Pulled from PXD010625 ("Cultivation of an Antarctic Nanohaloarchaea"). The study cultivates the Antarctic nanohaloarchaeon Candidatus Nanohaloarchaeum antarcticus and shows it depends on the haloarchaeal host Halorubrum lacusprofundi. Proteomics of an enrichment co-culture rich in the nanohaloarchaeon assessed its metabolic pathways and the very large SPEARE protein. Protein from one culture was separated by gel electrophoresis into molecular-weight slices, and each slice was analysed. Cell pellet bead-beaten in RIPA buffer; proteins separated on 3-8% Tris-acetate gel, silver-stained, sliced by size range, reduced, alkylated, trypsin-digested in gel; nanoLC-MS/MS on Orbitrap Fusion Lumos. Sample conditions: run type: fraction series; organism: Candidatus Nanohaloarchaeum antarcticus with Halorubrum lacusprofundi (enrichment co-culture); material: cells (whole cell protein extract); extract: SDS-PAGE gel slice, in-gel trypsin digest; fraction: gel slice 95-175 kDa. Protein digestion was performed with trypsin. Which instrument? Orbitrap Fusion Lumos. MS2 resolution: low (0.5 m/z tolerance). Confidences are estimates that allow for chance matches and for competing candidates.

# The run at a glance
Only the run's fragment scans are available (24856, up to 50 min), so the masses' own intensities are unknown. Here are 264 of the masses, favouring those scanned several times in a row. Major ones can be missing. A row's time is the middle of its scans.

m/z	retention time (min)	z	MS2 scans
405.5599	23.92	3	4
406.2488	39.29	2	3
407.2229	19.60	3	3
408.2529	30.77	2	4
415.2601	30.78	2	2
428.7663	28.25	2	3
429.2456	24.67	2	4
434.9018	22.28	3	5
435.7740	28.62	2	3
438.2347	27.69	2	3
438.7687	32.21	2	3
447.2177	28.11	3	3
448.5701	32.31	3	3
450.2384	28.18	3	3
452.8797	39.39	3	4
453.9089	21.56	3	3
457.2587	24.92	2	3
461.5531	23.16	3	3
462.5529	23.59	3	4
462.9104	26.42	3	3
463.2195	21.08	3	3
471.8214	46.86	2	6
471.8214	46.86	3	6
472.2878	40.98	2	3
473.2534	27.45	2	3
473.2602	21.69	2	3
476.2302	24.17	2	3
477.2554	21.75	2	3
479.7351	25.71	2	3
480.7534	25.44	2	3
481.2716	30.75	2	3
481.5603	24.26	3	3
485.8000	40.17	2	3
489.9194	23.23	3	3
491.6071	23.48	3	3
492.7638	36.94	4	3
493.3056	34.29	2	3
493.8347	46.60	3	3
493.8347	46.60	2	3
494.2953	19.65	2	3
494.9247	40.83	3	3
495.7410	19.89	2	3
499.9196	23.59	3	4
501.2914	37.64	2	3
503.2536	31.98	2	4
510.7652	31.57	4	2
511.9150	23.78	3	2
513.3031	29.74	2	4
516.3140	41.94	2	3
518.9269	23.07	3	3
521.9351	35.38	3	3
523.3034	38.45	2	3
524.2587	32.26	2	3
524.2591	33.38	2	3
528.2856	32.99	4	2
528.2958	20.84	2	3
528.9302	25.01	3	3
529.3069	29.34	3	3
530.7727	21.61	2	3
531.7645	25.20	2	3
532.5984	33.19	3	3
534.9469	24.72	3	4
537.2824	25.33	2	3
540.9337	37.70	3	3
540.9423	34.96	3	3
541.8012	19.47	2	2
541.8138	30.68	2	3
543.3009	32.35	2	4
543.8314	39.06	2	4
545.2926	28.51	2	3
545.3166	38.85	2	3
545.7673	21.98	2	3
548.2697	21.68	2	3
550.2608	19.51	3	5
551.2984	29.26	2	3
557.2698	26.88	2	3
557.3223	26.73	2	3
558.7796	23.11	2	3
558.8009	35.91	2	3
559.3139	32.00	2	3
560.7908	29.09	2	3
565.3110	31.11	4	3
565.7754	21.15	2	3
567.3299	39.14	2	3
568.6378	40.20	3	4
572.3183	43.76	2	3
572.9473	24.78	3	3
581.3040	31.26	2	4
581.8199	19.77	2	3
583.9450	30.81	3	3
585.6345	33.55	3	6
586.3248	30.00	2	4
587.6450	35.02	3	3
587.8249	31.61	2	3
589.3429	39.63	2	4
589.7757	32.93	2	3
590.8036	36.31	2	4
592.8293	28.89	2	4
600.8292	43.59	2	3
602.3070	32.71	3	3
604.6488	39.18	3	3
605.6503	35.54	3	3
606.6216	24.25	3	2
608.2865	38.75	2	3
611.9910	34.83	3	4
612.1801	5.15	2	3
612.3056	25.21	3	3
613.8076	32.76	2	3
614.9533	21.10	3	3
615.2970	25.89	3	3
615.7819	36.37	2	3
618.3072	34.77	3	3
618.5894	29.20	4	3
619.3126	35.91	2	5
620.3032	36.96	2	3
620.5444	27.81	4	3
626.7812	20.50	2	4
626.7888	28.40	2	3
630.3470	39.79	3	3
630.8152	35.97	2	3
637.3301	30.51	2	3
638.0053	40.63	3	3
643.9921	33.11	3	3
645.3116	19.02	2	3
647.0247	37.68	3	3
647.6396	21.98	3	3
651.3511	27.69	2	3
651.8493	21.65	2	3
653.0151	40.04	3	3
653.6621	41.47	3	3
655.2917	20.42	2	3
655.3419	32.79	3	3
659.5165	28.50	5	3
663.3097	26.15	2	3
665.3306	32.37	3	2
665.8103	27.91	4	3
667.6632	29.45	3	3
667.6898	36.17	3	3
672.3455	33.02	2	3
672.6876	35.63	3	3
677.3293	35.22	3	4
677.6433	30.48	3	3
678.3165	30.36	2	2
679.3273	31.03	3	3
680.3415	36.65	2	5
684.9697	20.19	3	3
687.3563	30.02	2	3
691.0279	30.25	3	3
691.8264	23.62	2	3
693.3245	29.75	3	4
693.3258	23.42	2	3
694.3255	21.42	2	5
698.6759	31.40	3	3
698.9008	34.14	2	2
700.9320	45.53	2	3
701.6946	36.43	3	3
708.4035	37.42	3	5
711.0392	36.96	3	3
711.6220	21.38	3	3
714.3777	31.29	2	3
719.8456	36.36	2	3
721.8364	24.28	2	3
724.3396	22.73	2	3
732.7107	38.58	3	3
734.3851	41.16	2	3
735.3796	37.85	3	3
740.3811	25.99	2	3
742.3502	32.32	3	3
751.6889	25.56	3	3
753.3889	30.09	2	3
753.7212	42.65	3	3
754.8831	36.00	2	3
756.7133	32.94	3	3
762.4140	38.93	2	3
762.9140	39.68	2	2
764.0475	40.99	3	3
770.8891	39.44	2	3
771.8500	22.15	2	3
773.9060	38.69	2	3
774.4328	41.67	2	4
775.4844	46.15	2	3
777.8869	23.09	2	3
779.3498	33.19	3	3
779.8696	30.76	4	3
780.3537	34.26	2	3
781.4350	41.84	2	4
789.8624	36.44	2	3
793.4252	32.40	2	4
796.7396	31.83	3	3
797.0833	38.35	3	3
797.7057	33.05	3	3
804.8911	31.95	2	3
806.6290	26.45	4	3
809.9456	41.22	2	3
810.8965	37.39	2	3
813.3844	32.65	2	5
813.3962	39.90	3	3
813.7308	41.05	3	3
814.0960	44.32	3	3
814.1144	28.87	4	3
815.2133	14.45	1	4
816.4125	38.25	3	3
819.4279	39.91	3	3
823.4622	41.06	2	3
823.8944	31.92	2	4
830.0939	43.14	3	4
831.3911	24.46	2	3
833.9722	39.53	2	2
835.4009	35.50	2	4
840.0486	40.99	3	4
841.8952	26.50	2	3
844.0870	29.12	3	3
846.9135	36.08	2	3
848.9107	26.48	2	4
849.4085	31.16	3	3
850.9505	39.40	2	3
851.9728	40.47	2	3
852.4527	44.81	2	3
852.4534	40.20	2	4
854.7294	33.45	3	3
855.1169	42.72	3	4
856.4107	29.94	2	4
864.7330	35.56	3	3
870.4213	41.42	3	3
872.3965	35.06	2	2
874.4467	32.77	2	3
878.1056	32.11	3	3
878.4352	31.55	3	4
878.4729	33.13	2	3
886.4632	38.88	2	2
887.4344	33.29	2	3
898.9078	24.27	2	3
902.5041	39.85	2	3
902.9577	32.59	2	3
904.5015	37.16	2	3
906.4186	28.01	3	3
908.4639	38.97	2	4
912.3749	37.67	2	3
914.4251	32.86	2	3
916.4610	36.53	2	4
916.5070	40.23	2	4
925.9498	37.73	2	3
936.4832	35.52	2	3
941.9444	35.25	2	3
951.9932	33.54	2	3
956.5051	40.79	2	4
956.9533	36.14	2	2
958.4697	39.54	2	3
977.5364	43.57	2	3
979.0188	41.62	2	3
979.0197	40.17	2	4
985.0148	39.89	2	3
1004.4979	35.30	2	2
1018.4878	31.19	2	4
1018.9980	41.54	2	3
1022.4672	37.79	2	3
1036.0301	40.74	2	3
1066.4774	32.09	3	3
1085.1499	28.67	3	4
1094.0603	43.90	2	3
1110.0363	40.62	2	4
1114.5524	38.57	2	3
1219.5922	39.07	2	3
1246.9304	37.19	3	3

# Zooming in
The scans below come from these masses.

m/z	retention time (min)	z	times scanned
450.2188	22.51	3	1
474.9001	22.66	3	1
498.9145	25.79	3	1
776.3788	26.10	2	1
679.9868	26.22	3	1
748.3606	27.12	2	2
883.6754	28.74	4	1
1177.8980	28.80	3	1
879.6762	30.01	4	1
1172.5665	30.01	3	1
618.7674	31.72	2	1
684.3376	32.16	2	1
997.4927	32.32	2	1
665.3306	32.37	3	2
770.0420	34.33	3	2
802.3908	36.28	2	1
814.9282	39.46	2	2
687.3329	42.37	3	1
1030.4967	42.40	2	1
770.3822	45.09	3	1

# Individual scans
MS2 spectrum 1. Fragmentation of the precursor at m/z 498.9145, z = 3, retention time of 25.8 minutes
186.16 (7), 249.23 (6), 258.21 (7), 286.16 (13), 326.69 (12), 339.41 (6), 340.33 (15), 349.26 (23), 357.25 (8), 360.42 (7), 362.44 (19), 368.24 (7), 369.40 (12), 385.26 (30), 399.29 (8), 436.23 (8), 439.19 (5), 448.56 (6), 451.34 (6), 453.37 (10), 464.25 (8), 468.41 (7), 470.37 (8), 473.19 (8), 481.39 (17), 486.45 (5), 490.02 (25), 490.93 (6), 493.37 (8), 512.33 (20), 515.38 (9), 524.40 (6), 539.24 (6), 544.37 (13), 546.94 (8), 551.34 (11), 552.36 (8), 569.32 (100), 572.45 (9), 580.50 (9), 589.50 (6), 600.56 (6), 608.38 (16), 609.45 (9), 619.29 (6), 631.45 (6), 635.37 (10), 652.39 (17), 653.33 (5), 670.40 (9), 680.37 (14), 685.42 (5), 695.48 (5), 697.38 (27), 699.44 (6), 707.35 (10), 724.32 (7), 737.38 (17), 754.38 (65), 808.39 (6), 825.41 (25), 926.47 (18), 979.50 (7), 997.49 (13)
Shortlist: {"NGNVIATAGQGYSSR": 0.99}
Peak labels:
349.26 → y3 +SSR
512.33 → y4 +Y
697.38 → y6 +QG
754.38 → y7 +G
825.41 → y8 +A
997.49 → y10 +AT
286.16 → b3 +NGN
385.26 → b4 +V
670.40 → b7 +IAT
680.37 → y6-NH3
737.38 → y7-NH3
808.39 → y8-NH3
979.50 → y10-H2O
368.24 → b4-NH3
326.69 → b7-H2O 2+
362.44 → b8-H2O 2+
608.38 → b13-H2O 2+
258.21 → a3
357.25 → a4
551.34 → b6-H2O or y5-H2O
569.32 → y5 or b6
926.47 → y9 or b10

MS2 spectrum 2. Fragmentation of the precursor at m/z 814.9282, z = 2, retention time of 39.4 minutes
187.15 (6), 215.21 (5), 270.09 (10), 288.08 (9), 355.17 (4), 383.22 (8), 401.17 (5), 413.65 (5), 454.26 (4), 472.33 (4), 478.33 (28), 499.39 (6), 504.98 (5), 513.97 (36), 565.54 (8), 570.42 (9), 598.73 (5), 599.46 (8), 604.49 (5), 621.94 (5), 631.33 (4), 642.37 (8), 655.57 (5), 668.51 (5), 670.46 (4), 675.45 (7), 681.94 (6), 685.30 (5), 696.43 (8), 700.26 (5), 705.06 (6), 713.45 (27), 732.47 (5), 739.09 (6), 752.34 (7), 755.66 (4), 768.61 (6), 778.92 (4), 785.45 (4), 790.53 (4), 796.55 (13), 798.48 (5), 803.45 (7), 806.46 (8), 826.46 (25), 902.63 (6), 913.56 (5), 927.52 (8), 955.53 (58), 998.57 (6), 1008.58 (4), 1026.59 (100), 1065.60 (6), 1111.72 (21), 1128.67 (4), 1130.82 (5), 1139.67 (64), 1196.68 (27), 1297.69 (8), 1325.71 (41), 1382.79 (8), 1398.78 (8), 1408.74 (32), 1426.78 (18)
Shortlist: {"DAVREAALEALGETLA": 0.99}
Peak labels:
803.45 → y8
187.15 → b2 +DA
642.37 → b6
713.45 → b7 +A
826.46 → b8 +L
955.53 → b9 +E
478.33 → b9 2+
1026.59 → b10 +A
513.97 → b10 2+
1139.67 → b11 +L
570.42 → b11 2+
1196.68 → b12 +G
1325.71 → b13 +E
1426.78 → b14 +T
472.33 → y5-H2O
785.45 → y8-H2O
696.43 → b7-NH3
1008.58 → b10-H2O
1408.74 → b14-H2O
798.48 → a8
927.52 → a9
998.57 → a10
1111.72 → a11
1297.69 → a13
1398.78 → a14

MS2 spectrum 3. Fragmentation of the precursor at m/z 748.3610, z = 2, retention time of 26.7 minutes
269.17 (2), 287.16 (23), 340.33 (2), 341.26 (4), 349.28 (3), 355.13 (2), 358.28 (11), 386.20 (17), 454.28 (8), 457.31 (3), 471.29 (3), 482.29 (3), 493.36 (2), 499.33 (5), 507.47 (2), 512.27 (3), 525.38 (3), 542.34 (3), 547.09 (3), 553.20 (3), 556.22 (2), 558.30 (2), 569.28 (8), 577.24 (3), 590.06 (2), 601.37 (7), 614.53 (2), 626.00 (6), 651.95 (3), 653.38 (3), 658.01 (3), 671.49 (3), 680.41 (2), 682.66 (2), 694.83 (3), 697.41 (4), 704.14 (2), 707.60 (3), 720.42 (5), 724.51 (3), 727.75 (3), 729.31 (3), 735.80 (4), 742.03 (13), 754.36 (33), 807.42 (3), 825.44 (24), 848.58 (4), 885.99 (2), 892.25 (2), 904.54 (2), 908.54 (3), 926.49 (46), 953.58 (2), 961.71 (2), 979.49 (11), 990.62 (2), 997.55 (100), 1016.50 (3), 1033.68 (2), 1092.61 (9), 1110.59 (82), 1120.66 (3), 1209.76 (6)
Against scan 1, this peptide measures about 0.99 Da heavier. The peaks in common include scan 1's y3, y4, y6, y7, y8 and y10.
Shortlist: {"N(deam)GNVIATAGQGYSSR": 0.80, "NGN(deam)VIATAGQGYSSR": 0.15}
The site of the modification is ambiguous.
Peak labels, assuming the first:
349.28 → y3 +SSR
512.27 → y4 +Y
569.28 → y5 +G
697.41 → y6 +Q
754.36 → y7 +G
825.44 → y8 +A
926.49 → y9 +T
997.55 → y10 +A
1110.59 → y11 +I
1209.76 → y12 +V
287.16 → b3 +N(deam)GN
386.20 → b4 +V
499.33 → b5 +I
671.49 → b7 +AT
680.41 → y6-NH3
807.42 → y8-H2O
908.54 → y9-H2O
979.49 → y10-H2O
1092.61 → y11-H2O
269.17 → b3-H2O
482.29 → b5-NH3
653.38 → b7-H2O
724.51 → b8-H2O
358.28 → a4
471.29 → a5
542.34 → a6

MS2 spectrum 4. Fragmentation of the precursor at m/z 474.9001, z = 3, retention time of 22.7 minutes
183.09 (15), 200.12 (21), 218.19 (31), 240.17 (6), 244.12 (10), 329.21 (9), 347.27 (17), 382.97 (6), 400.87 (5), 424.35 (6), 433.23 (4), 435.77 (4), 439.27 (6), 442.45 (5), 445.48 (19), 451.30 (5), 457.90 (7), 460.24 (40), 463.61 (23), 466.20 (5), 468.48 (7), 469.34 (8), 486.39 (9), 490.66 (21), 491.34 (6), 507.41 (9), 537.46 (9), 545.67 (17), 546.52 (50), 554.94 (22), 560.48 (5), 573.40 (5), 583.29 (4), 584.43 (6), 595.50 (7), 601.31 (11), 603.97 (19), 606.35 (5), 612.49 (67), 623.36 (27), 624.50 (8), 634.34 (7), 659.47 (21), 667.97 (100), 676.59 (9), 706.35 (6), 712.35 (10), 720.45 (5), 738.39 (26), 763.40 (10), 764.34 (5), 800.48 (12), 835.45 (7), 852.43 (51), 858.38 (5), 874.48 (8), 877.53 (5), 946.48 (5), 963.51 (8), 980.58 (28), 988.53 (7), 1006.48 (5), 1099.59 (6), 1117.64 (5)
Shortlist: unassigned

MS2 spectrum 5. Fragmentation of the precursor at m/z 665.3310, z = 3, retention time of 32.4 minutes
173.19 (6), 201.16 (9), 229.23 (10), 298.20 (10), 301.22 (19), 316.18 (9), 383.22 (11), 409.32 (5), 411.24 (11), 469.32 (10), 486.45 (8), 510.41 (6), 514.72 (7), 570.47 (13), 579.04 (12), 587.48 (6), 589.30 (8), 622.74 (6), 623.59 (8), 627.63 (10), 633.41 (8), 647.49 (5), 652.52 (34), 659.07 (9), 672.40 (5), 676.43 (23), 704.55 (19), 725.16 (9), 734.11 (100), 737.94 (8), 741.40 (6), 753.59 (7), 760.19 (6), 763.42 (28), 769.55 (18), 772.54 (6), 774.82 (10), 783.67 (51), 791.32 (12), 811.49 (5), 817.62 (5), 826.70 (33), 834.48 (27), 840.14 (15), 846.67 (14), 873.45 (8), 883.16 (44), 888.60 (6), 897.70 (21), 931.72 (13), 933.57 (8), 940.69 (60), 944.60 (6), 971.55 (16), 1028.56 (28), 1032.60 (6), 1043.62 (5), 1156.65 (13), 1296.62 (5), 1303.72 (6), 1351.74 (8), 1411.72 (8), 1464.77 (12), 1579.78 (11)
Shortlist: {"EADLVYFQGHASPGIYAR": 0.99}
Peak labels:
409.32 → y3 +YAR
676.43 → y6 +PGI
763.42 → y7 +S
834.48 → y8 +A
971.55 → y9 +H
486.45 → y9 2+
1028.56 → y10 +G
514.72 → y10 2+
1156.65 → y11 +Q
579.04 → y11 2+
1303.72 → y12 +F
652.52 → y12 2+
734.11 → y13 2+ +Y
783.67 → y14 2+ +V
840.14 → y15 2+ +L
897.70 → y16 2+ +D
201.16 → b2 +EA
316.18 → b3 +D
229.23 → y2-NH3
888.60 → y16-H2O 2+
298.20 → b3-H2O
411.24 → b4-H2O
510.41 → b5-H2O
173.19 → a2

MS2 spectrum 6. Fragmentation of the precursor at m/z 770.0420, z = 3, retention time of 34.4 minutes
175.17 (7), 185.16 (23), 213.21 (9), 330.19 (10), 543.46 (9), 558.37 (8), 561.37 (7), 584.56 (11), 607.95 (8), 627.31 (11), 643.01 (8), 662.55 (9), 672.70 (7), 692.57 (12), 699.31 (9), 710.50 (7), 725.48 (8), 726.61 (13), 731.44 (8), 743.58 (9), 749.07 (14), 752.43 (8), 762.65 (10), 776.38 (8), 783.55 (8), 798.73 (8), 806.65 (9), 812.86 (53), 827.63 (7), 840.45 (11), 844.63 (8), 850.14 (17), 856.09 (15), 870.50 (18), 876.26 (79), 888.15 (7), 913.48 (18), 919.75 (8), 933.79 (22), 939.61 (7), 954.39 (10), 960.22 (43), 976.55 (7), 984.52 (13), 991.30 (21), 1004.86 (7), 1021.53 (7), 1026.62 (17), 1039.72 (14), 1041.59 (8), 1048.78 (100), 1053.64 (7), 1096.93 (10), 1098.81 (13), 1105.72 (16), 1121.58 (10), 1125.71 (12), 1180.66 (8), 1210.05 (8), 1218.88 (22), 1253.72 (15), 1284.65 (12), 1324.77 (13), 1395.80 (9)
Shortlist: {"LVDDDPEEAAQVIHDC(cam)VAIAK": 0.99}
Peak labels:
776.38 → y7
1026.62 → y9 +IH
1125.71 → y10 +V
1253.72 → y11 +Q
1324.77 → y12 +A
827.63 → y15 2+ +EEA
876.26 → y16 2+ +P
584.56 → y16 3+
933.79 → y17 2+ +D
991.30 → y18 2+ +D
1048.78 → y19 2+ +D
213.21 → b2 +LV
558.37 → b5 +DDD
984.52 → b9
954.39 → b17 2+
1039.72 → y19-H2O 2+
185.16 → a2
627.31 → y11 2+ or a6
913.48 → y8 or b8
1395.80 → y13 or b13

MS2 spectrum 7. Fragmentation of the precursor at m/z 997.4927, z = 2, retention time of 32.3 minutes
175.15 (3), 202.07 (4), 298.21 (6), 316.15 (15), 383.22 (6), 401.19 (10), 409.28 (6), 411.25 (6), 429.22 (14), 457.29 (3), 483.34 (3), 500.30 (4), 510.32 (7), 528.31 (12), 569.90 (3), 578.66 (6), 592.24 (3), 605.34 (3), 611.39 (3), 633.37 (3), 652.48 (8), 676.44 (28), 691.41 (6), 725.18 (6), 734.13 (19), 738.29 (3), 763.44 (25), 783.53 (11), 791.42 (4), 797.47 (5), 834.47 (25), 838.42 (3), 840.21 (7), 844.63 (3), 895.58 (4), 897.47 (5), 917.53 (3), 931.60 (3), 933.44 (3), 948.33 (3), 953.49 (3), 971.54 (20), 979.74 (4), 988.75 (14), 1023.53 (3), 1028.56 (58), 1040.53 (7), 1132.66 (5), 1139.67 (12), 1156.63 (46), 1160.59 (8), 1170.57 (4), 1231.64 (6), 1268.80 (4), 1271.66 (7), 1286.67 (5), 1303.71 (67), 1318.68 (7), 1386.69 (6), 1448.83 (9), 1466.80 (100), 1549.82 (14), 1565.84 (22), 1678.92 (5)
Same neutral mass as scan 5, in a different charge state and at about the same time. The peaks in common include that scan's y10, y11, y12, y12 2+, y13 2+, y14 2+, y15 2+ and y16 2+.
Shortlist: {"EADLVYFQGHASPGIYAR": 0.99}
Peak labels:
175.15 → y1 +R
409.28 → y3 +YA
676.44 → y6 +PGI
763.44 → y7 +S
834.47 → y8 +A
971.54 → y9 +H
1028.56 → y10 +G
1156.63 → y11 +Q
1303.71 → y12 +F
652.48 → y12 2+
1466.80 → y13 +Y
734.13 → y13 2+
1565.84 → y14 +V
783.53 → y14 2+
1678.92 → y15 +L
840.21 → y15 2+
897.47 → y16 2+ +D
316.15 → b3 +EAD
429.22 → b4 +L
528.31 → b5 +V
691.41 → b6 +Y
838.42 → b7 +F
1023.53 → b9 +QG
1160.59 → b10 +H
1231.64 → b11 +A
1318.68 → b12 +S
953.49 → y9-H2O
1139.67 → y11-NH3
1286.67 → y12-NH3
1448.83 → y13-H2O
298.21 → b3-H2O
411.25 → b4-H2O
510.32 → b5-H2O
401.19 → a4
500.30 → a5
1132.66 → a10
988.75 → precursor-H2O 2+

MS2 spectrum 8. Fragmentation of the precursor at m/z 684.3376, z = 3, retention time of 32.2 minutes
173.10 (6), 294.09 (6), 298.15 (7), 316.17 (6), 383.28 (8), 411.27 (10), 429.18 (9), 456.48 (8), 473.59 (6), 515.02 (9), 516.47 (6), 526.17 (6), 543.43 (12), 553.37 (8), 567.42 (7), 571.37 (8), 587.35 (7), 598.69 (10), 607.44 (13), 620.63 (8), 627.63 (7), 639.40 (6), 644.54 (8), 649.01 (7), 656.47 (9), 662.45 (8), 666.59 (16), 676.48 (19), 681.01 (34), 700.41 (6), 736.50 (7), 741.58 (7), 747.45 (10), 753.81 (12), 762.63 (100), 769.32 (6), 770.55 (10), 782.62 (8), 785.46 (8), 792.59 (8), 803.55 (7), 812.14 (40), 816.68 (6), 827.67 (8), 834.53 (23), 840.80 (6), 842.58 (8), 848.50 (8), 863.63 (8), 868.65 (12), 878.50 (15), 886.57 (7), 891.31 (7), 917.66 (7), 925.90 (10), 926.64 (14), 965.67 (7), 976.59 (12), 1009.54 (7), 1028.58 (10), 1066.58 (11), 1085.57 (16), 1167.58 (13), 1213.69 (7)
Relative to scan 5, the neutral mass is about 57.02 Da heavier. Shared peaks include that scan's b3, y6 and y8. Shifted by that mass, divided by the ion's charge: that scan's y9 to 1028.58, y9 2+ to 515.02, y10 to 1085.57, y10 2+ to 543.43, y11 to 1213.69.
Shortlist: {"EADLVYFQGH(cam)ASPGIYAR": 0.75, "something else": 0.25}
Peak labels:
676.48 → y6
834.53 → y8 +AS
1028.58 → y9 +H(cam)
515.02 → y9 2+
1085.57 → y10 +G
543.43 → y10 2+
1213.69 → y11 +Q
607.44 → y11 2+
681.01 → y12 2+ +F
762.63 → y13 2+ +Y
812.14 → y14 2+ +V
868.65 → y15 2+ +L
925.90 → y16 2+ +D
316.17 → b3 +EAD
429.18 → b4 +L
298.15 → b3-H2O
411.27 → b4-H2O
173.10 → a2

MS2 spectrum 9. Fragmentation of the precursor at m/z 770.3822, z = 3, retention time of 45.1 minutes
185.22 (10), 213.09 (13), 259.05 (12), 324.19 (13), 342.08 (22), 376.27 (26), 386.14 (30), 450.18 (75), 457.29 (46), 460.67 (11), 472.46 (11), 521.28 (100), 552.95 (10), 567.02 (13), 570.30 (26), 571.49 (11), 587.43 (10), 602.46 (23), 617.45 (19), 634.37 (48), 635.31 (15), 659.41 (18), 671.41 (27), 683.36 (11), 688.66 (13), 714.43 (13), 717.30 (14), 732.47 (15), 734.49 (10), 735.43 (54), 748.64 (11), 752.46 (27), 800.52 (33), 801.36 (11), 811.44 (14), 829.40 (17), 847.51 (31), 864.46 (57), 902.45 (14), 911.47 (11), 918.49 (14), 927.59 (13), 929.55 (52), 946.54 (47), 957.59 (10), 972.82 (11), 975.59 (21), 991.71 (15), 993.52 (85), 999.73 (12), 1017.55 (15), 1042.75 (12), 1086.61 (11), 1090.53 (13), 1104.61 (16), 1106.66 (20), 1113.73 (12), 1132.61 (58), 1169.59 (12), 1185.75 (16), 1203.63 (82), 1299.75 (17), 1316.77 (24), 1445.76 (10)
Shortlist: not identified

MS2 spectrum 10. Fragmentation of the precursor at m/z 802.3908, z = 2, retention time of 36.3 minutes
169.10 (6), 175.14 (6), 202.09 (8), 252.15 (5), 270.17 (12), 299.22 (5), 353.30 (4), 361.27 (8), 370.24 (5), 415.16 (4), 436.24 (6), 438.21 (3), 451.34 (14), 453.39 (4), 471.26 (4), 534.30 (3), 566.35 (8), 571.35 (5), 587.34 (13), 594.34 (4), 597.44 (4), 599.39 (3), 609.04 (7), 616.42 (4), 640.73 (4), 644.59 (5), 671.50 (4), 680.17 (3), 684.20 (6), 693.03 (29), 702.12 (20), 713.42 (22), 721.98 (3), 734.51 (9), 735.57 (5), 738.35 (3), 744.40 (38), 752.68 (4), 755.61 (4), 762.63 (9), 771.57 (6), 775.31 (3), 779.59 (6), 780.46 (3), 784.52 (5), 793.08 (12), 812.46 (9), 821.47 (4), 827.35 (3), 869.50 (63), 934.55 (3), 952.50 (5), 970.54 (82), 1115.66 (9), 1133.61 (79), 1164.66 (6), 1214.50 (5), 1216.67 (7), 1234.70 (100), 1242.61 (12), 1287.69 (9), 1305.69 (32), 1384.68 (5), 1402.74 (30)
Shortlist: {"SNPATYTGVFDYIR": 0.99}
Peak labels:
175.14 → y1 +R
451.34 → y3 +YI
566.35 → y4 +D
713.42 → y5 +F
812.46 → y6 +V
869.50 → y7 +G
970.54 → y8 +T
1133.61 → y9 +Y
1234.70 → y10 +T
1305.69 → y11 +A
1402.74 → y12 +P
702.12 → y12 2+
202.09 → b2 +SN
299.22 → b3 +P
370.24 → b4 +A
471.26 → b5 +T
270.17 → y2-H2O
952.50 → y8-H2O
1115.66 → y9-H2O
1216.67 → y10-H2O
1287.69 → y11-H2O
1384.68 → y12-H2O
693.03 → y12-H2O 2+
353.30 → b4-NH3
453.39 → b5-H2O
616.42 → b6-H2O
775.31 → b8-NH3

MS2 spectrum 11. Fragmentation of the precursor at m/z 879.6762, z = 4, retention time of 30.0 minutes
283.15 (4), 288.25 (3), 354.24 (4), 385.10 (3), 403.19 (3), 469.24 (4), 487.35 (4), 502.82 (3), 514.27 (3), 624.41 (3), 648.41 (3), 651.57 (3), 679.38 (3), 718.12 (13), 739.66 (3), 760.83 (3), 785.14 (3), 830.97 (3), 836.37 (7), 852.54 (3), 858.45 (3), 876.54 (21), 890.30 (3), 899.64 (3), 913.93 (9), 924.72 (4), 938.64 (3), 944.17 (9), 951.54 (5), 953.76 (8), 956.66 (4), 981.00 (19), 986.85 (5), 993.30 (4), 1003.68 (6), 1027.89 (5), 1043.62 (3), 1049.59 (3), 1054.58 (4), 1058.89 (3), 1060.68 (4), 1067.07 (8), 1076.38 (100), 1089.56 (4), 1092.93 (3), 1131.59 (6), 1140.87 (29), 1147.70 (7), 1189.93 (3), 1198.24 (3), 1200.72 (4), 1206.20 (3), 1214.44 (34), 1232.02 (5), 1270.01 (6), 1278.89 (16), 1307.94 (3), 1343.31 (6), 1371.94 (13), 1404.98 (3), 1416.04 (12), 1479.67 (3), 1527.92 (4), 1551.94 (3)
Shortlist: {"AGATADAESGEEFEPVEAARPETPVKPMTATEVK": 0.99}
Peak labels:
648.41 → y6
876.54 → y8 +PM
502.82 → y9 2+ +K
1200.72 → y11 +PV
1527.92 → y14 +PET
913.93 → y17 2+ +AAR
1076.38 → y20 2+ +PVE
718.12 → y20 3+
1140.87 → y21 2+ +E
1214.44 → y22 2+ +F
1278.89 → y23 2+ +E
1343.31 → y24 2+ +E
1371.94 → y25 2+ +G
944.17 → y26 3+ +S
1479.67 → y27 2+ +E
487.35 → b6
1089.56 → b12
1043.62 → b21 2+
858.45 → y8-H2O
981.00 → y27-H2O 3+
283.15 → b4-H2O
354.24 → b5-H2O
469.24 → b6-H2O
1067.07 → y20-H2O 2+ or y30-NH3 3+

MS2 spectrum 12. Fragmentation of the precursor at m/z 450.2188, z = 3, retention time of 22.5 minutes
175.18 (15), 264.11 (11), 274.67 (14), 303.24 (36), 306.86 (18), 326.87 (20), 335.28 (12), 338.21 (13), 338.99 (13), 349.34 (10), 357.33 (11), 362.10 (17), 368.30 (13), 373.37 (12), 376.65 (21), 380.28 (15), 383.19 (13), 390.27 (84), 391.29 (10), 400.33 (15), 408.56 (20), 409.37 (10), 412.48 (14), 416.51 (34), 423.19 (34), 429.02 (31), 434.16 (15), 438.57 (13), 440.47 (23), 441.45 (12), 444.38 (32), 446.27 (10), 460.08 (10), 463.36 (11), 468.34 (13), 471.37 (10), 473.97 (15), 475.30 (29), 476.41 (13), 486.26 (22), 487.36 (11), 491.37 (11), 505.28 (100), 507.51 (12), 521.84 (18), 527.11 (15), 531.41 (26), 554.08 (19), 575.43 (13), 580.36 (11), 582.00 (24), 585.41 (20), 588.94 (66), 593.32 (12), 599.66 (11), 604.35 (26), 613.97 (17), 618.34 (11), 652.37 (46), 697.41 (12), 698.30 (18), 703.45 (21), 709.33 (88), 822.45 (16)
Shortlist: {"NKHM(ox)LGFDSGAR": 0.99}
Peak labels:
175.18 → y1 +R
303.24 → y3 +GA
390.27 → y4 +S
505.28 → y5 +D
652.37 → y6 +F
326.87 → y6 2+
709.33 → y7 +G
822.45 → y8 +L
554.08 → y10 2+ +HM(ox)
380.28 → b3 +NKH
697.41 → b6 +M(ox)LG
349.34 → b6 2+
423.19 → b7 2+ +F
444.38 → precursor-H2O 3+
391.29 → y4 isotope

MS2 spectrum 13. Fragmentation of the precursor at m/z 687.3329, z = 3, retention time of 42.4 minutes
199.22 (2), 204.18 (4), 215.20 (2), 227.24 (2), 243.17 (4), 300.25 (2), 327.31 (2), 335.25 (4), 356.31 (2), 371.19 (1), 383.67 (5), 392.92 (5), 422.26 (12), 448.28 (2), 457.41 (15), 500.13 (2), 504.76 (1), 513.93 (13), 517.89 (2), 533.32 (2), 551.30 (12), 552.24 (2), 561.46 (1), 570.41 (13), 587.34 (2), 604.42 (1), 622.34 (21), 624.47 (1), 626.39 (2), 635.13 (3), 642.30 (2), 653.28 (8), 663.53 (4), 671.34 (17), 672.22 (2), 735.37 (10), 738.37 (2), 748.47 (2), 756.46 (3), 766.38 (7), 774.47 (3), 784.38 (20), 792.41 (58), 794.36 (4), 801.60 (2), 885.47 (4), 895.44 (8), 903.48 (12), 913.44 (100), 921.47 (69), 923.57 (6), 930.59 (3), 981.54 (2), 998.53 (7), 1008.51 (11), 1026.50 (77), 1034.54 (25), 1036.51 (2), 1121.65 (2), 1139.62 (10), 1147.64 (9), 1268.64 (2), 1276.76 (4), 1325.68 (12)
Shortlist: {"HTSEDTLELIEGLAESMGK": 0.99}
Peak labels:
204.18 → y2 +GK
335.25 → y3 +M
422.26 → y4 +S
551.30 → y5 +E
622.34 → y6 +A
735.37 → y7 +L
792.41 → y8 +G
921.47 → y9 +E
1034.54 → y10 +I
517.89 → y10 2+
1147.64 → y11 +L
1276.76 → y12 +E
671.34 → b6
784.38 → b7 +L
392.92 → b7 2+
913.44 → b8 +E
457.41 → b8 2+
1026.50 → b9 +L
513.93 → b9 2+
1139.62 → b10 +I
1268.64 → b11 +E
635.13 → b11 2+
1325.68 → b12 +G
663.53 → b12 2+
533.32 → y5-H2O
774.47 → y8-H2O
794.36 → y15-H2O 2+
653.28 → b6-H2O
766.38 → b7-H2O
895.44 → b8-H2O
1008.51 → b9-H2O
1121.65 → b10-H2O
756.46 → a7
885.47 → a8
570.41 → b10 2+ or b5
672.22 → b6 isotope

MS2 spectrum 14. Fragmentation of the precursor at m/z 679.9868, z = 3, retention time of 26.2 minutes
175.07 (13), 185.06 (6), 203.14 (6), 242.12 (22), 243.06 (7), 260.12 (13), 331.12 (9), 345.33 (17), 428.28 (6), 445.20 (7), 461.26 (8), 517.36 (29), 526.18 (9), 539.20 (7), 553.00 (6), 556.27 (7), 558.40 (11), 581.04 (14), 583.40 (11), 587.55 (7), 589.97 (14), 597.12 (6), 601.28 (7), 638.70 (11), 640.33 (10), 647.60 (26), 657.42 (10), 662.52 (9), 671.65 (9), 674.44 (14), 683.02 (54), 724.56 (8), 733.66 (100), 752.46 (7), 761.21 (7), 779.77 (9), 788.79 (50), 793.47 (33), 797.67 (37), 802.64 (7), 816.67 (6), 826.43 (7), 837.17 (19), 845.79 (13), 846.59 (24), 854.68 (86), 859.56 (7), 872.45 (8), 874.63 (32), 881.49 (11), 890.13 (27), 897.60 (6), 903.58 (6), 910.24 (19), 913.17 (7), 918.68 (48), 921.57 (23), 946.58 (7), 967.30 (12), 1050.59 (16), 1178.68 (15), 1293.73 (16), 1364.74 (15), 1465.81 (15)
Shortlist: {"DSGANQTADQEKLYGDAVR": 0.99}
Peak labels:
345.33 → y3 +AVR
517.36 → y5 +GD
793.47 → y7 +LY
921.57 → y8 +K
461.26 → y8 2+
1050.59 → y9 +E
1178.68 → y10 +Q
589.97 → y10 2+
1293.73 → y11 +D
647.60 → y11 2+
1364.74 → y12 +A
683.02 → y12 2+
1465.81 → y13 +T
733.66 → y13 2+
797.67 → y14 2+ +Q
854.68 → y15 2+ +N
890.13 → y16 2+ +A
918.68 → y17 2+ +G
203.14 → b2 +DS
260.12 → b3 +G
331.12 → b4 +A
445.20 → b5 +N
903.58 → y8-H2O
581.04 → y10-H2O 2+
724.56 → y13-H2O 2+
185.06 → b2-H2O
242.12 → b3-H2O
428.28 → b5-NH3
556.27 → b6-NH3
752.46 → b14-H2O 2+
175.07 → y1 or a2
526.18 → y9 2+ or y14-H2O 3+

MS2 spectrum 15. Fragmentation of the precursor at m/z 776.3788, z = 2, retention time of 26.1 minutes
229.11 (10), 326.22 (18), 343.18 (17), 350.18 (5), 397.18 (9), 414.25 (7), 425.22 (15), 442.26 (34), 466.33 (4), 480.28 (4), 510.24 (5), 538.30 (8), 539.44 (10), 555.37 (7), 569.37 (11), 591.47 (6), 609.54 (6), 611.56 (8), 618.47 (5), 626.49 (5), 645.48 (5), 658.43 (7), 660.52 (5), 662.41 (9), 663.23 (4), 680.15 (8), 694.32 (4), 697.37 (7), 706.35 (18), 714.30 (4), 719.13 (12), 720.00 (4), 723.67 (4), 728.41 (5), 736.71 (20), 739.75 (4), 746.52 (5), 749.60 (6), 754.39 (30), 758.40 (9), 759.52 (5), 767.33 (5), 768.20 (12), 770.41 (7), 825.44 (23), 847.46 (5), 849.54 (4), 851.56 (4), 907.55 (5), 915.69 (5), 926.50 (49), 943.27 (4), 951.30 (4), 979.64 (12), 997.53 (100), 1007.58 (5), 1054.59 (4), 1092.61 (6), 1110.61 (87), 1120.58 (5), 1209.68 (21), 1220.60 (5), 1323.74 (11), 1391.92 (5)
Compared with scan 1, this peptide measures about 57.02 Da heavier. Recurring here: scan 1's y6, y7, y8 and y10. Shifted by that mass: that scan's b3 to 343.18, b4 to 442.26, y4 to 569.37 (y5 here).
Shortlist: {"(cam)-NGNVIATAGQGYSSR": 0.65, "something else": 0.35}
Peak labels:
569.37 → y5
697.37 → y6 +Q
754.39 → y7 +G
825.44 → y8 +A
926.50 → y9 +T
997.53 → y10 +A
1110.61 → y11 +I
1209.68 → y12 +V
1323.74 → y13 +N
662.41 → y13 2+
229.11 → b2 +(cam)-NG
343.18 → b3 +N
442.26 → b4 +V
555.37 → b5 +I
626.49 → b6 +A
1092.61 → y11-H2O
326.22 → b3-NH3
425.22 → b4-NH3
538.30 → b5-NH3
414.25 → a4
768.20 → precursor-NH3 2+

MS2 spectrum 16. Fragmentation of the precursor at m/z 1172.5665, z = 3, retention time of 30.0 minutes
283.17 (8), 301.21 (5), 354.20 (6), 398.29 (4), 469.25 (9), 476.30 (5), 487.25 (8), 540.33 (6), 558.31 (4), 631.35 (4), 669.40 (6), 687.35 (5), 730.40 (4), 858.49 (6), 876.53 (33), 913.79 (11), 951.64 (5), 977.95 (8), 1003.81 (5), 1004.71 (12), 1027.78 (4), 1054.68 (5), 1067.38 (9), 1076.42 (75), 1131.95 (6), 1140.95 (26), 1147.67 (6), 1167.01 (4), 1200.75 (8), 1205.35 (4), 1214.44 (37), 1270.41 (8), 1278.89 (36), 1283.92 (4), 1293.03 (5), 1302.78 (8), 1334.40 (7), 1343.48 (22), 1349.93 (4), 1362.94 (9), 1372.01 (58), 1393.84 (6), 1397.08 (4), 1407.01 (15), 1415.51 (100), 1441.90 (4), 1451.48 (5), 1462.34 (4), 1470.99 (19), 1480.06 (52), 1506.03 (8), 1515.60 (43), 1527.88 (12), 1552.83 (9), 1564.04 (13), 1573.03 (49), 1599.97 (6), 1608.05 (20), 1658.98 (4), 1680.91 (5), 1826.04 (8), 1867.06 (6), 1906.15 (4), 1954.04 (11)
Same neutral mass as scan 11, at another charge and at about the same time. Shared peaks include scan 11's y17 2+, y20 2+, y21 2+, y22 2+, y23 2+, y24 2+, y25 2+ and y27 2+.
Shortlist: {"AGATADAESGEEFEPVEAARPETPVKPMTATEVK": 0.99}
Peak labels:
476.30 → y4
876.53 → y8
1004.71 → y9 +K
1200.75 → y11 +PV
1527.88 → y14 +PET
1826.04 → y17 +AAR
913.79 → y17 2+
977.95 → y18 2+ +E
1027.78 → y19 2+ +V
1076.42 → y20 2+ +P
1140.95 → y21 2+ +E
1214.44 → y22 2+ +F
1278.89 → y23 2+ +E
1343.48 → y24 2+ +E
1372.01 → y25 2+ +G
1415.51 → y26 2+ +S
1480.06 → y27 2+ +E
1515.60 → y28 2+ +A
1573.03 → y29 2+ +D
1608.05 → y30 2+ +A
1658.98 → y31 2+ +T
301.21 → b4
487.25 → b6 +AD
558.31 → b7 +A
687.35 → b8 +E
631.35 → y6-NH3
858.49 → y8-H2O
1283.92 → y12-H2O
1067.38 → y20-H2O 2+
1205.35 → y22-H2O 2+
1334.40 → y24-H2O 2+
1362.94 → y25-H2O 2+
1470.99 → y27-H2O 2+
1564.04 → y29-H2O 2+
283.17 → b4-H2O
354.20 → b5-H2O
469.25 → b6-H2O
540.33 → b7-H2O
669.40 → b8-H2O

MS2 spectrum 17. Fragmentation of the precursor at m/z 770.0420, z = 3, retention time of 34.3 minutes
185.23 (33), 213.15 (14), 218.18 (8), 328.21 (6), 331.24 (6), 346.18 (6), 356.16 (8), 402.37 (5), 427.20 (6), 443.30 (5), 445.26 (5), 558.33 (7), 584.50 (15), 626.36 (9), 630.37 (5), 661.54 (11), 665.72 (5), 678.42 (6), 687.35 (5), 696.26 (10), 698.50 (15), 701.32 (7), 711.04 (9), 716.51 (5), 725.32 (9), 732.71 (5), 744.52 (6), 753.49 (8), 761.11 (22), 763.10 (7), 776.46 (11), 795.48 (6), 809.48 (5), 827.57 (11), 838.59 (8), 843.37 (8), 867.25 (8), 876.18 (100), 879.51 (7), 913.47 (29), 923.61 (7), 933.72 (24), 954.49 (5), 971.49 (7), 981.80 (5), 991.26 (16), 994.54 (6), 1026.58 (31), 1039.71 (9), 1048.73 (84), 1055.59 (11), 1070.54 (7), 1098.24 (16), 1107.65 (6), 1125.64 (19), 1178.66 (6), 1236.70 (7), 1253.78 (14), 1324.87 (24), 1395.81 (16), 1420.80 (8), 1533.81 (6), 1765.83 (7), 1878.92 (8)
Same precursor as scan 6 and at about the same time. Recurring here: scan 6's y11, y12, y15 2+, y16 2+, y16 3+, y17 2+, y18 2+ and y19 2+.
Shortlist: {"LVDDDPEEAAQVIHDC(cam)VAIAK": 0.99}
Peak labels:
218.18 → y2 +AK
402.37 → y4 +AI
661.54 → y6 +C(cam)V
776.46 → y7 +D
1026.58 → y9 +IH
1125.64 → y10 +V
1253.78 → y11 +Q
1324.87 → y12 +A
763.10 → y14 2+ +EA
827.57 → y15 2+ +E
876.18 → y16 2+ +P
584.50 → y16 3+
933.72 → y17 2+ +D
991.26 → y18 2+ +D
1048.73 → y19 2+ +D
1098.24 → y20 2+ +V
732.71 → y20 3+
213.15 → b2 +LV
328.21 → b3 +D
443.30 → b4 +D
558.33 → b5 +D
1055.59 → b10
1107.65 → y10-H2O
1236.70 → y11-NH3
867.25 → y16-H2O 2+
1039.71 → y19-H2O 2+
185.23 → a2
698.50 → y13 2+ or b13 2+
913.47 → y8 or b8
1395.81 → y13 or b13

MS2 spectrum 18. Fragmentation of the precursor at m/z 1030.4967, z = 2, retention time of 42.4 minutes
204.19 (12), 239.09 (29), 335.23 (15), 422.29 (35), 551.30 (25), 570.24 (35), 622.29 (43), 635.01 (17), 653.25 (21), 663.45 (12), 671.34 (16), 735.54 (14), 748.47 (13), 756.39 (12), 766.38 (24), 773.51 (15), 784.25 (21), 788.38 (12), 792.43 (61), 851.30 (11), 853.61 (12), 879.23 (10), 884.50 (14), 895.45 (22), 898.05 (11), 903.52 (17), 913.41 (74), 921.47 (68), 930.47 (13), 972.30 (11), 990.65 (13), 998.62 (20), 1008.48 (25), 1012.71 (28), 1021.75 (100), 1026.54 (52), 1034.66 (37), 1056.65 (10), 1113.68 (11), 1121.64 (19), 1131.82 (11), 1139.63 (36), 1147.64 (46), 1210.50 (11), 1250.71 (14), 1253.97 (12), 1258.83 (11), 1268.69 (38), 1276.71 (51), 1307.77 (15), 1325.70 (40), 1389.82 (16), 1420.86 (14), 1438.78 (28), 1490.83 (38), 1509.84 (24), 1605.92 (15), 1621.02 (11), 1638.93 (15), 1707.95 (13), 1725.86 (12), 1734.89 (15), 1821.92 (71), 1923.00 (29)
The same neutral mass as scan 13, in a different charge state and at about the same time. Recurring here: that scan's y5, y6, y7, y8, y9, y10, y11 and y12.
Shortlist: {"HTSEDTLELIEGLAESMGK": 0.99}
Peak labels:
204.19 → y2 +GK
335.23 → y3 +M
422.29 → y4 +S
551.30 → y5 +E
622.29 → y6 +A
735.54 → y7 +L
792.43 → y8 +G
921.47 → y9 +E
1034.66 → y10 +I
1147.64 → y11 +L
1276.71 → y12 +E
1389.82 → y13 +L
1490.83 → y14 +T
1605.92 → y15 +D
1734.89 → y16 +E
1821.92 → y17 +S
1923.00 → y18 +T
239.09 → b2 +HT
570.24 → b5 +SED
671.34 → b6 +T
784.25 → b7 +L
913.41 → b8 +E
1026.54 → b9 +L
1139.63 → b10 +I
1268.69 → b11 +E
635.01 → b11 2+
1325.70 → b12 +G
663.45 → b12 2+
1438.78 → b13 +L
1509.84 → b14 +A
1638.93 → b15 +E
1725.86 → b16 +S
903.52 → y9-H2O
653.25 → b6-H2O
766.38 → b7-H2O
895.45 → b8-H2O
1008.48 → b9-H2O
1121.64 → b10-H2O
1250.71 → b11-H2O
1707.95 → b16-H2O
756.39 → a7
1021.75 → precursor-H2O 2+

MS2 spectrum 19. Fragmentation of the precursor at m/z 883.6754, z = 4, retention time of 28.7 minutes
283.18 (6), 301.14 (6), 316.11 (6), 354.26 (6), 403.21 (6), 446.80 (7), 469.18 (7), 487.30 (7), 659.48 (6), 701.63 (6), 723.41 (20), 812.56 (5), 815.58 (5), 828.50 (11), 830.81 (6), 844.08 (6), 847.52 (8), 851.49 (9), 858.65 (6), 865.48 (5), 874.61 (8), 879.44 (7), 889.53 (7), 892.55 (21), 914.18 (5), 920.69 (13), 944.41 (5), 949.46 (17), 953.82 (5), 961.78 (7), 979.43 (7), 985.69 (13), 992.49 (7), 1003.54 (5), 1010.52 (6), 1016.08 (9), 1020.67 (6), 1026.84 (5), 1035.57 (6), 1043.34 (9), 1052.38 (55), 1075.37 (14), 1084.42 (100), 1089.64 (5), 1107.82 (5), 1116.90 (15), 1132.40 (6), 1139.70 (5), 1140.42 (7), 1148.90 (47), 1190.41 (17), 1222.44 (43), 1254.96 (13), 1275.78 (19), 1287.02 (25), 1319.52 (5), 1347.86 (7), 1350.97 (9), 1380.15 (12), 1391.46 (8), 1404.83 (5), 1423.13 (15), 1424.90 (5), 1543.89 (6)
Compared with scan 16, the neutral mass is about 15.99 Da heavier. The peaks in common include scan 16's b4 and b6. Moved by the same mass, divided by the ion's charge: scan 16's y8 to 892.55, y9 to 1020.67, y14 to 1543.89, y19 2+ to 1035.57, y20 2+ to 1084.42.
Shortlist: {"AGATADAESGEEFEPVEAARPETPVKPM(ox)TATEVK": 0.99}
Peak labels:
892.55 → y8
446.80 → y8 2+
1020.67 → y9 +K
1543.89 → y14
1035.57 → y19 2+
1084.42 → y20 2+ +P
723.41 → y20 3+
1148.90 → y21 2+ +E
1222.44 → y22 2+ +F
1287.02 → y23 2+ +E
1350.97 → y24 2+ +E
1380.15 → y25 2+ +G
1423.13 → y26 2+ +S
949.46 → y26 3+
1016.08 → y28 3+ +AE
301.14 → b4
487.30 → b6 +AD
1043.34 → b21 2+
1003.54 → y9-NH3
1139.70 → y21-H2O 2+
283.18 → b4-H2O
354.26 → b5-H2O
469.18 → b6-H2O
1075.37 → y20-H2O 2+ or y20-NH3 2+

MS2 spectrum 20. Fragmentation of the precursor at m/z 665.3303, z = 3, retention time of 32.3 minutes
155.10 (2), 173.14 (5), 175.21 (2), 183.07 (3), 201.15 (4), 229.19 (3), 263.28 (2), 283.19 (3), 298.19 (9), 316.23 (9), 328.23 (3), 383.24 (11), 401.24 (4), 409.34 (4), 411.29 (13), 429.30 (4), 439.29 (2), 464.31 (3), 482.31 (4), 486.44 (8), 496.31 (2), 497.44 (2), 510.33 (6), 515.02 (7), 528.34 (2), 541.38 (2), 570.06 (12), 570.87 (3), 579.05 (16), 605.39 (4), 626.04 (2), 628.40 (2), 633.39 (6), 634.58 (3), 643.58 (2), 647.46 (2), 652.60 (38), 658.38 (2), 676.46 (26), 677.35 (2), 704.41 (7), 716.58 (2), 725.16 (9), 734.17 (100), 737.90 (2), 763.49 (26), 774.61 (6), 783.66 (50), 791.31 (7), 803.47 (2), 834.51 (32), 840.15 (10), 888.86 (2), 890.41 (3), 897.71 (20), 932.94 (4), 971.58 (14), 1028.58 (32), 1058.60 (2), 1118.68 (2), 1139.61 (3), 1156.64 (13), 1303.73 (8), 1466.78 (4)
Same neutral mass as scan 7, in a different charge state and at about the same time. Shared peaks include that scan's y11, y12, y12 2+, y13, y13 2+, y14 2+, y15 2+ and y16 2+.
Shortlist: {"EADLVYFQGHASPGIYAR": 0.99}
Peak labels:
175.21 → y1 +R
409.34 → y3 +YA
676.46 → y6 +PGI
763.49 → y7 +S
834.51 → y8 +A
971.58 → y9 +H
486.44 → y9 2+
1028.58 → y10 +G
515.02 → y10 2+
1156.64 → y11 +Q
579.05 → y11 2+
1303.73 → y12 +F
652.60 → y12 2+
1466.78 → y13 +Y
734.17 → y13 2+
783.66 → y14 2+ +V
840.15 → y15 2+ +L
897.71 → y16 2+ +D
932.94 → y17 2+ +A
201.15 → b2 +EA
316.23 → b3 +D
429.30 → b4 +L
528.34 → b5 +V
229.19 → y2-NH3
658.38 → y6-H2O
1139.61 → y11-NH3
570.06 → y11-H2O 2+
643.58 → y12-H2O 2+
725.16 → y13-H2O 2+
774.61 → y14-H2O 2+
183.07 → b2-H2O
298.19 → b3-H2O
411.29 → b4-H2O
510.33 → b5-H2O
173.14 → a2
401.24 → a4
677.35 → y6 isotope

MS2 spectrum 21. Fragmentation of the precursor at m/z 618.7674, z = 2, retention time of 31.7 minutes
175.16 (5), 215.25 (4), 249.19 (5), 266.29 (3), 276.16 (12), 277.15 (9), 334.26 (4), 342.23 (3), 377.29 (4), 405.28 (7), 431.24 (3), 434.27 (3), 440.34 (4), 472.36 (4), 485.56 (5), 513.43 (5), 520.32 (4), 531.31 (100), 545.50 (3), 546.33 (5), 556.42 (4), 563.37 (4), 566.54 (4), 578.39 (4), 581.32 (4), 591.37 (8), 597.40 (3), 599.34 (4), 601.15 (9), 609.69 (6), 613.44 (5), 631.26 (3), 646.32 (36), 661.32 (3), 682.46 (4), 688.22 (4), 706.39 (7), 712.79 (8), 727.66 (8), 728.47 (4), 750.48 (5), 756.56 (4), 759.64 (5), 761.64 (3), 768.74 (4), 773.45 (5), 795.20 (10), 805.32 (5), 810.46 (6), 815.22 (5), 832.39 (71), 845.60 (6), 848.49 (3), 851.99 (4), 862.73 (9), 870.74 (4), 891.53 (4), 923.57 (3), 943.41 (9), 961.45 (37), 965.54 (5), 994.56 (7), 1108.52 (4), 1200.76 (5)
Shortlist: {"AGFEWDPSGDR": 0.99}
Peak labels:
175.16 → y1 +R
434.27 → y4 +SGD
531.31 → y5 +P
266.29 → y5 2+
646.32 → y6 +D
832.39 → y7 +W
961.45 → y8 +E
1108.52 → y9 +F
276.16 → b3 +AGF
405.28 → b4 +E
591.37 → b5 +W
706.39 → b6 +D
943.41 → y8-H2O
688.22 → b6-H2O
377.29 → a4

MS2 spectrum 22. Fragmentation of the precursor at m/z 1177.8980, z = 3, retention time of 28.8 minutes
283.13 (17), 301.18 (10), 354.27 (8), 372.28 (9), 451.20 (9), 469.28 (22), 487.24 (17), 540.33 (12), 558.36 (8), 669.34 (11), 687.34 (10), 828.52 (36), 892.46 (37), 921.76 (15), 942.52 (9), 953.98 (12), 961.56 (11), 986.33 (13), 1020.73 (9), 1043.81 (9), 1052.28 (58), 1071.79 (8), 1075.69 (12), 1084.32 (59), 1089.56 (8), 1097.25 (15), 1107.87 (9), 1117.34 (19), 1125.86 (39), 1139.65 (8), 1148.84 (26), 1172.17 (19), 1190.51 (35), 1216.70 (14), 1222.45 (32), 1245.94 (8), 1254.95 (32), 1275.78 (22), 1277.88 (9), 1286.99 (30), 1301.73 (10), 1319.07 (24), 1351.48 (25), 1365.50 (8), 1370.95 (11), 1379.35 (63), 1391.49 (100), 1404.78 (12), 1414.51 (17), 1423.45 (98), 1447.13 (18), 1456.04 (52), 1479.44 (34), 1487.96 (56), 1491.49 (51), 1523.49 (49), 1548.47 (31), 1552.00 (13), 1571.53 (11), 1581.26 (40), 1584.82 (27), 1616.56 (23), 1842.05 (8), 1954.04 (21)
The same neutral mass as scan 19, in a different charge state and at about the same time. The peaks in common include that scan's b21 2+, y8, y9, y20 2+, y21 2+, y22 2+, y23 2+ and y26 2+.
Shortlist: {"AGATADAESGEEFEPVEAARPETPVKPM(ox)TATEVK": 0.99}
Peak labels:
892.46 → y8
1020.73 → y9 +K
1216.70 → y11 +PV
1842.05 → y17
921.76 → y17 2+
1084.32 → y20 2+ +PVE
1148.84 → y21 2+ +E
1222.45 → y22 2+ +F
1286.99 → y23 2+ +E
1351.48 → y24 2+ +E
1379.35 → y25 2+ +G
1423.45 → y26 2+ +S
1487.96 → y27 2+ +E
1523.49 → y28 2+ +A
1616.56 → y30 2+ +AD
301.18 → b4
372.28 → b5 +A
487.24 → b6 +D
558.36 → b7 +A
687.34 → b8 +E
1089.56 → b12
1365.50 → b14 +FE
1043.81 → b21 2+
1107.87 → b22 2+ +E
1954.04 → y18-NH3
1139.65 → y21-H2O 2+
1277.88 → y23-H2O 2+
283.13 → b4-H2O
354.27 → b5-H2O
469.28 → b6-H2O
540.33 → b7-H2O
669.34 → b8-H2O
942.52 → b11-H2O
1172.17 → precursor-H2O 3+

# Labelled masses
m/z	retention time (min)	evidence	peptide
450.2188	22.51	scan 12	NKHM(ox)LGFDSGAR
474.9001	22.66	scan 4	unknown
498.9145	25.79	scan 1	NGNVIATAGQGYSSR
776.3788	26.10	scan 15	(cam)-NGNVIATAGQGYSSR (uncertain)
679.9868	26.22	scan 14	DSGANQTADQEKLYGDAVR
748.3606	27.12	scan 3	N(deam)GNVIATAGQGYSSR (site uncertain)
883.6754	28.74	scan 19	AGATADAESGEEFEPVEAARPETPVKPM(ox)TATEVK
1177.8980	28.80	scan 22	AGATADAESGEEFEPVEAARPETPVKPM(ox)TATEVK
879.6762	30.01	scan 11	AGATADAESGEEFEPVEAARPETPVKPMTATEVK
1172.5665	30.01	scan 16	AGATADAESGEEFEPVEAARPETPVKPMTATEVK
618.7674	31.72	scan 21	AGFEWDPSGDR
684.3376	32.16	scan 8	EADLVYFQGH(cam)ASPGIYAR (uncertain)
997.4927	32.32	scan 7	EADLVYFQGHASPGIYAR
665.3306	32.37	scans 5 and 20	EADLVYFQGHASPGIYAR
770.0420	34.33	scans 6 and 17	LVDDDPEEAAQVIHDC(cam)VAIAK
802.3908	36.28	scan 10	SNPATYTGVFDYIR
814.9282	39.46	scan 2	DAVREAALEALGETLA
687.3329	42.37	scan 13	HTSEDTLELIEGLAESMGK
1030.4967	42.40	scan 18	HTSEDTLELIEGLAESMGK
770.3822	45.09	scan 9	unknown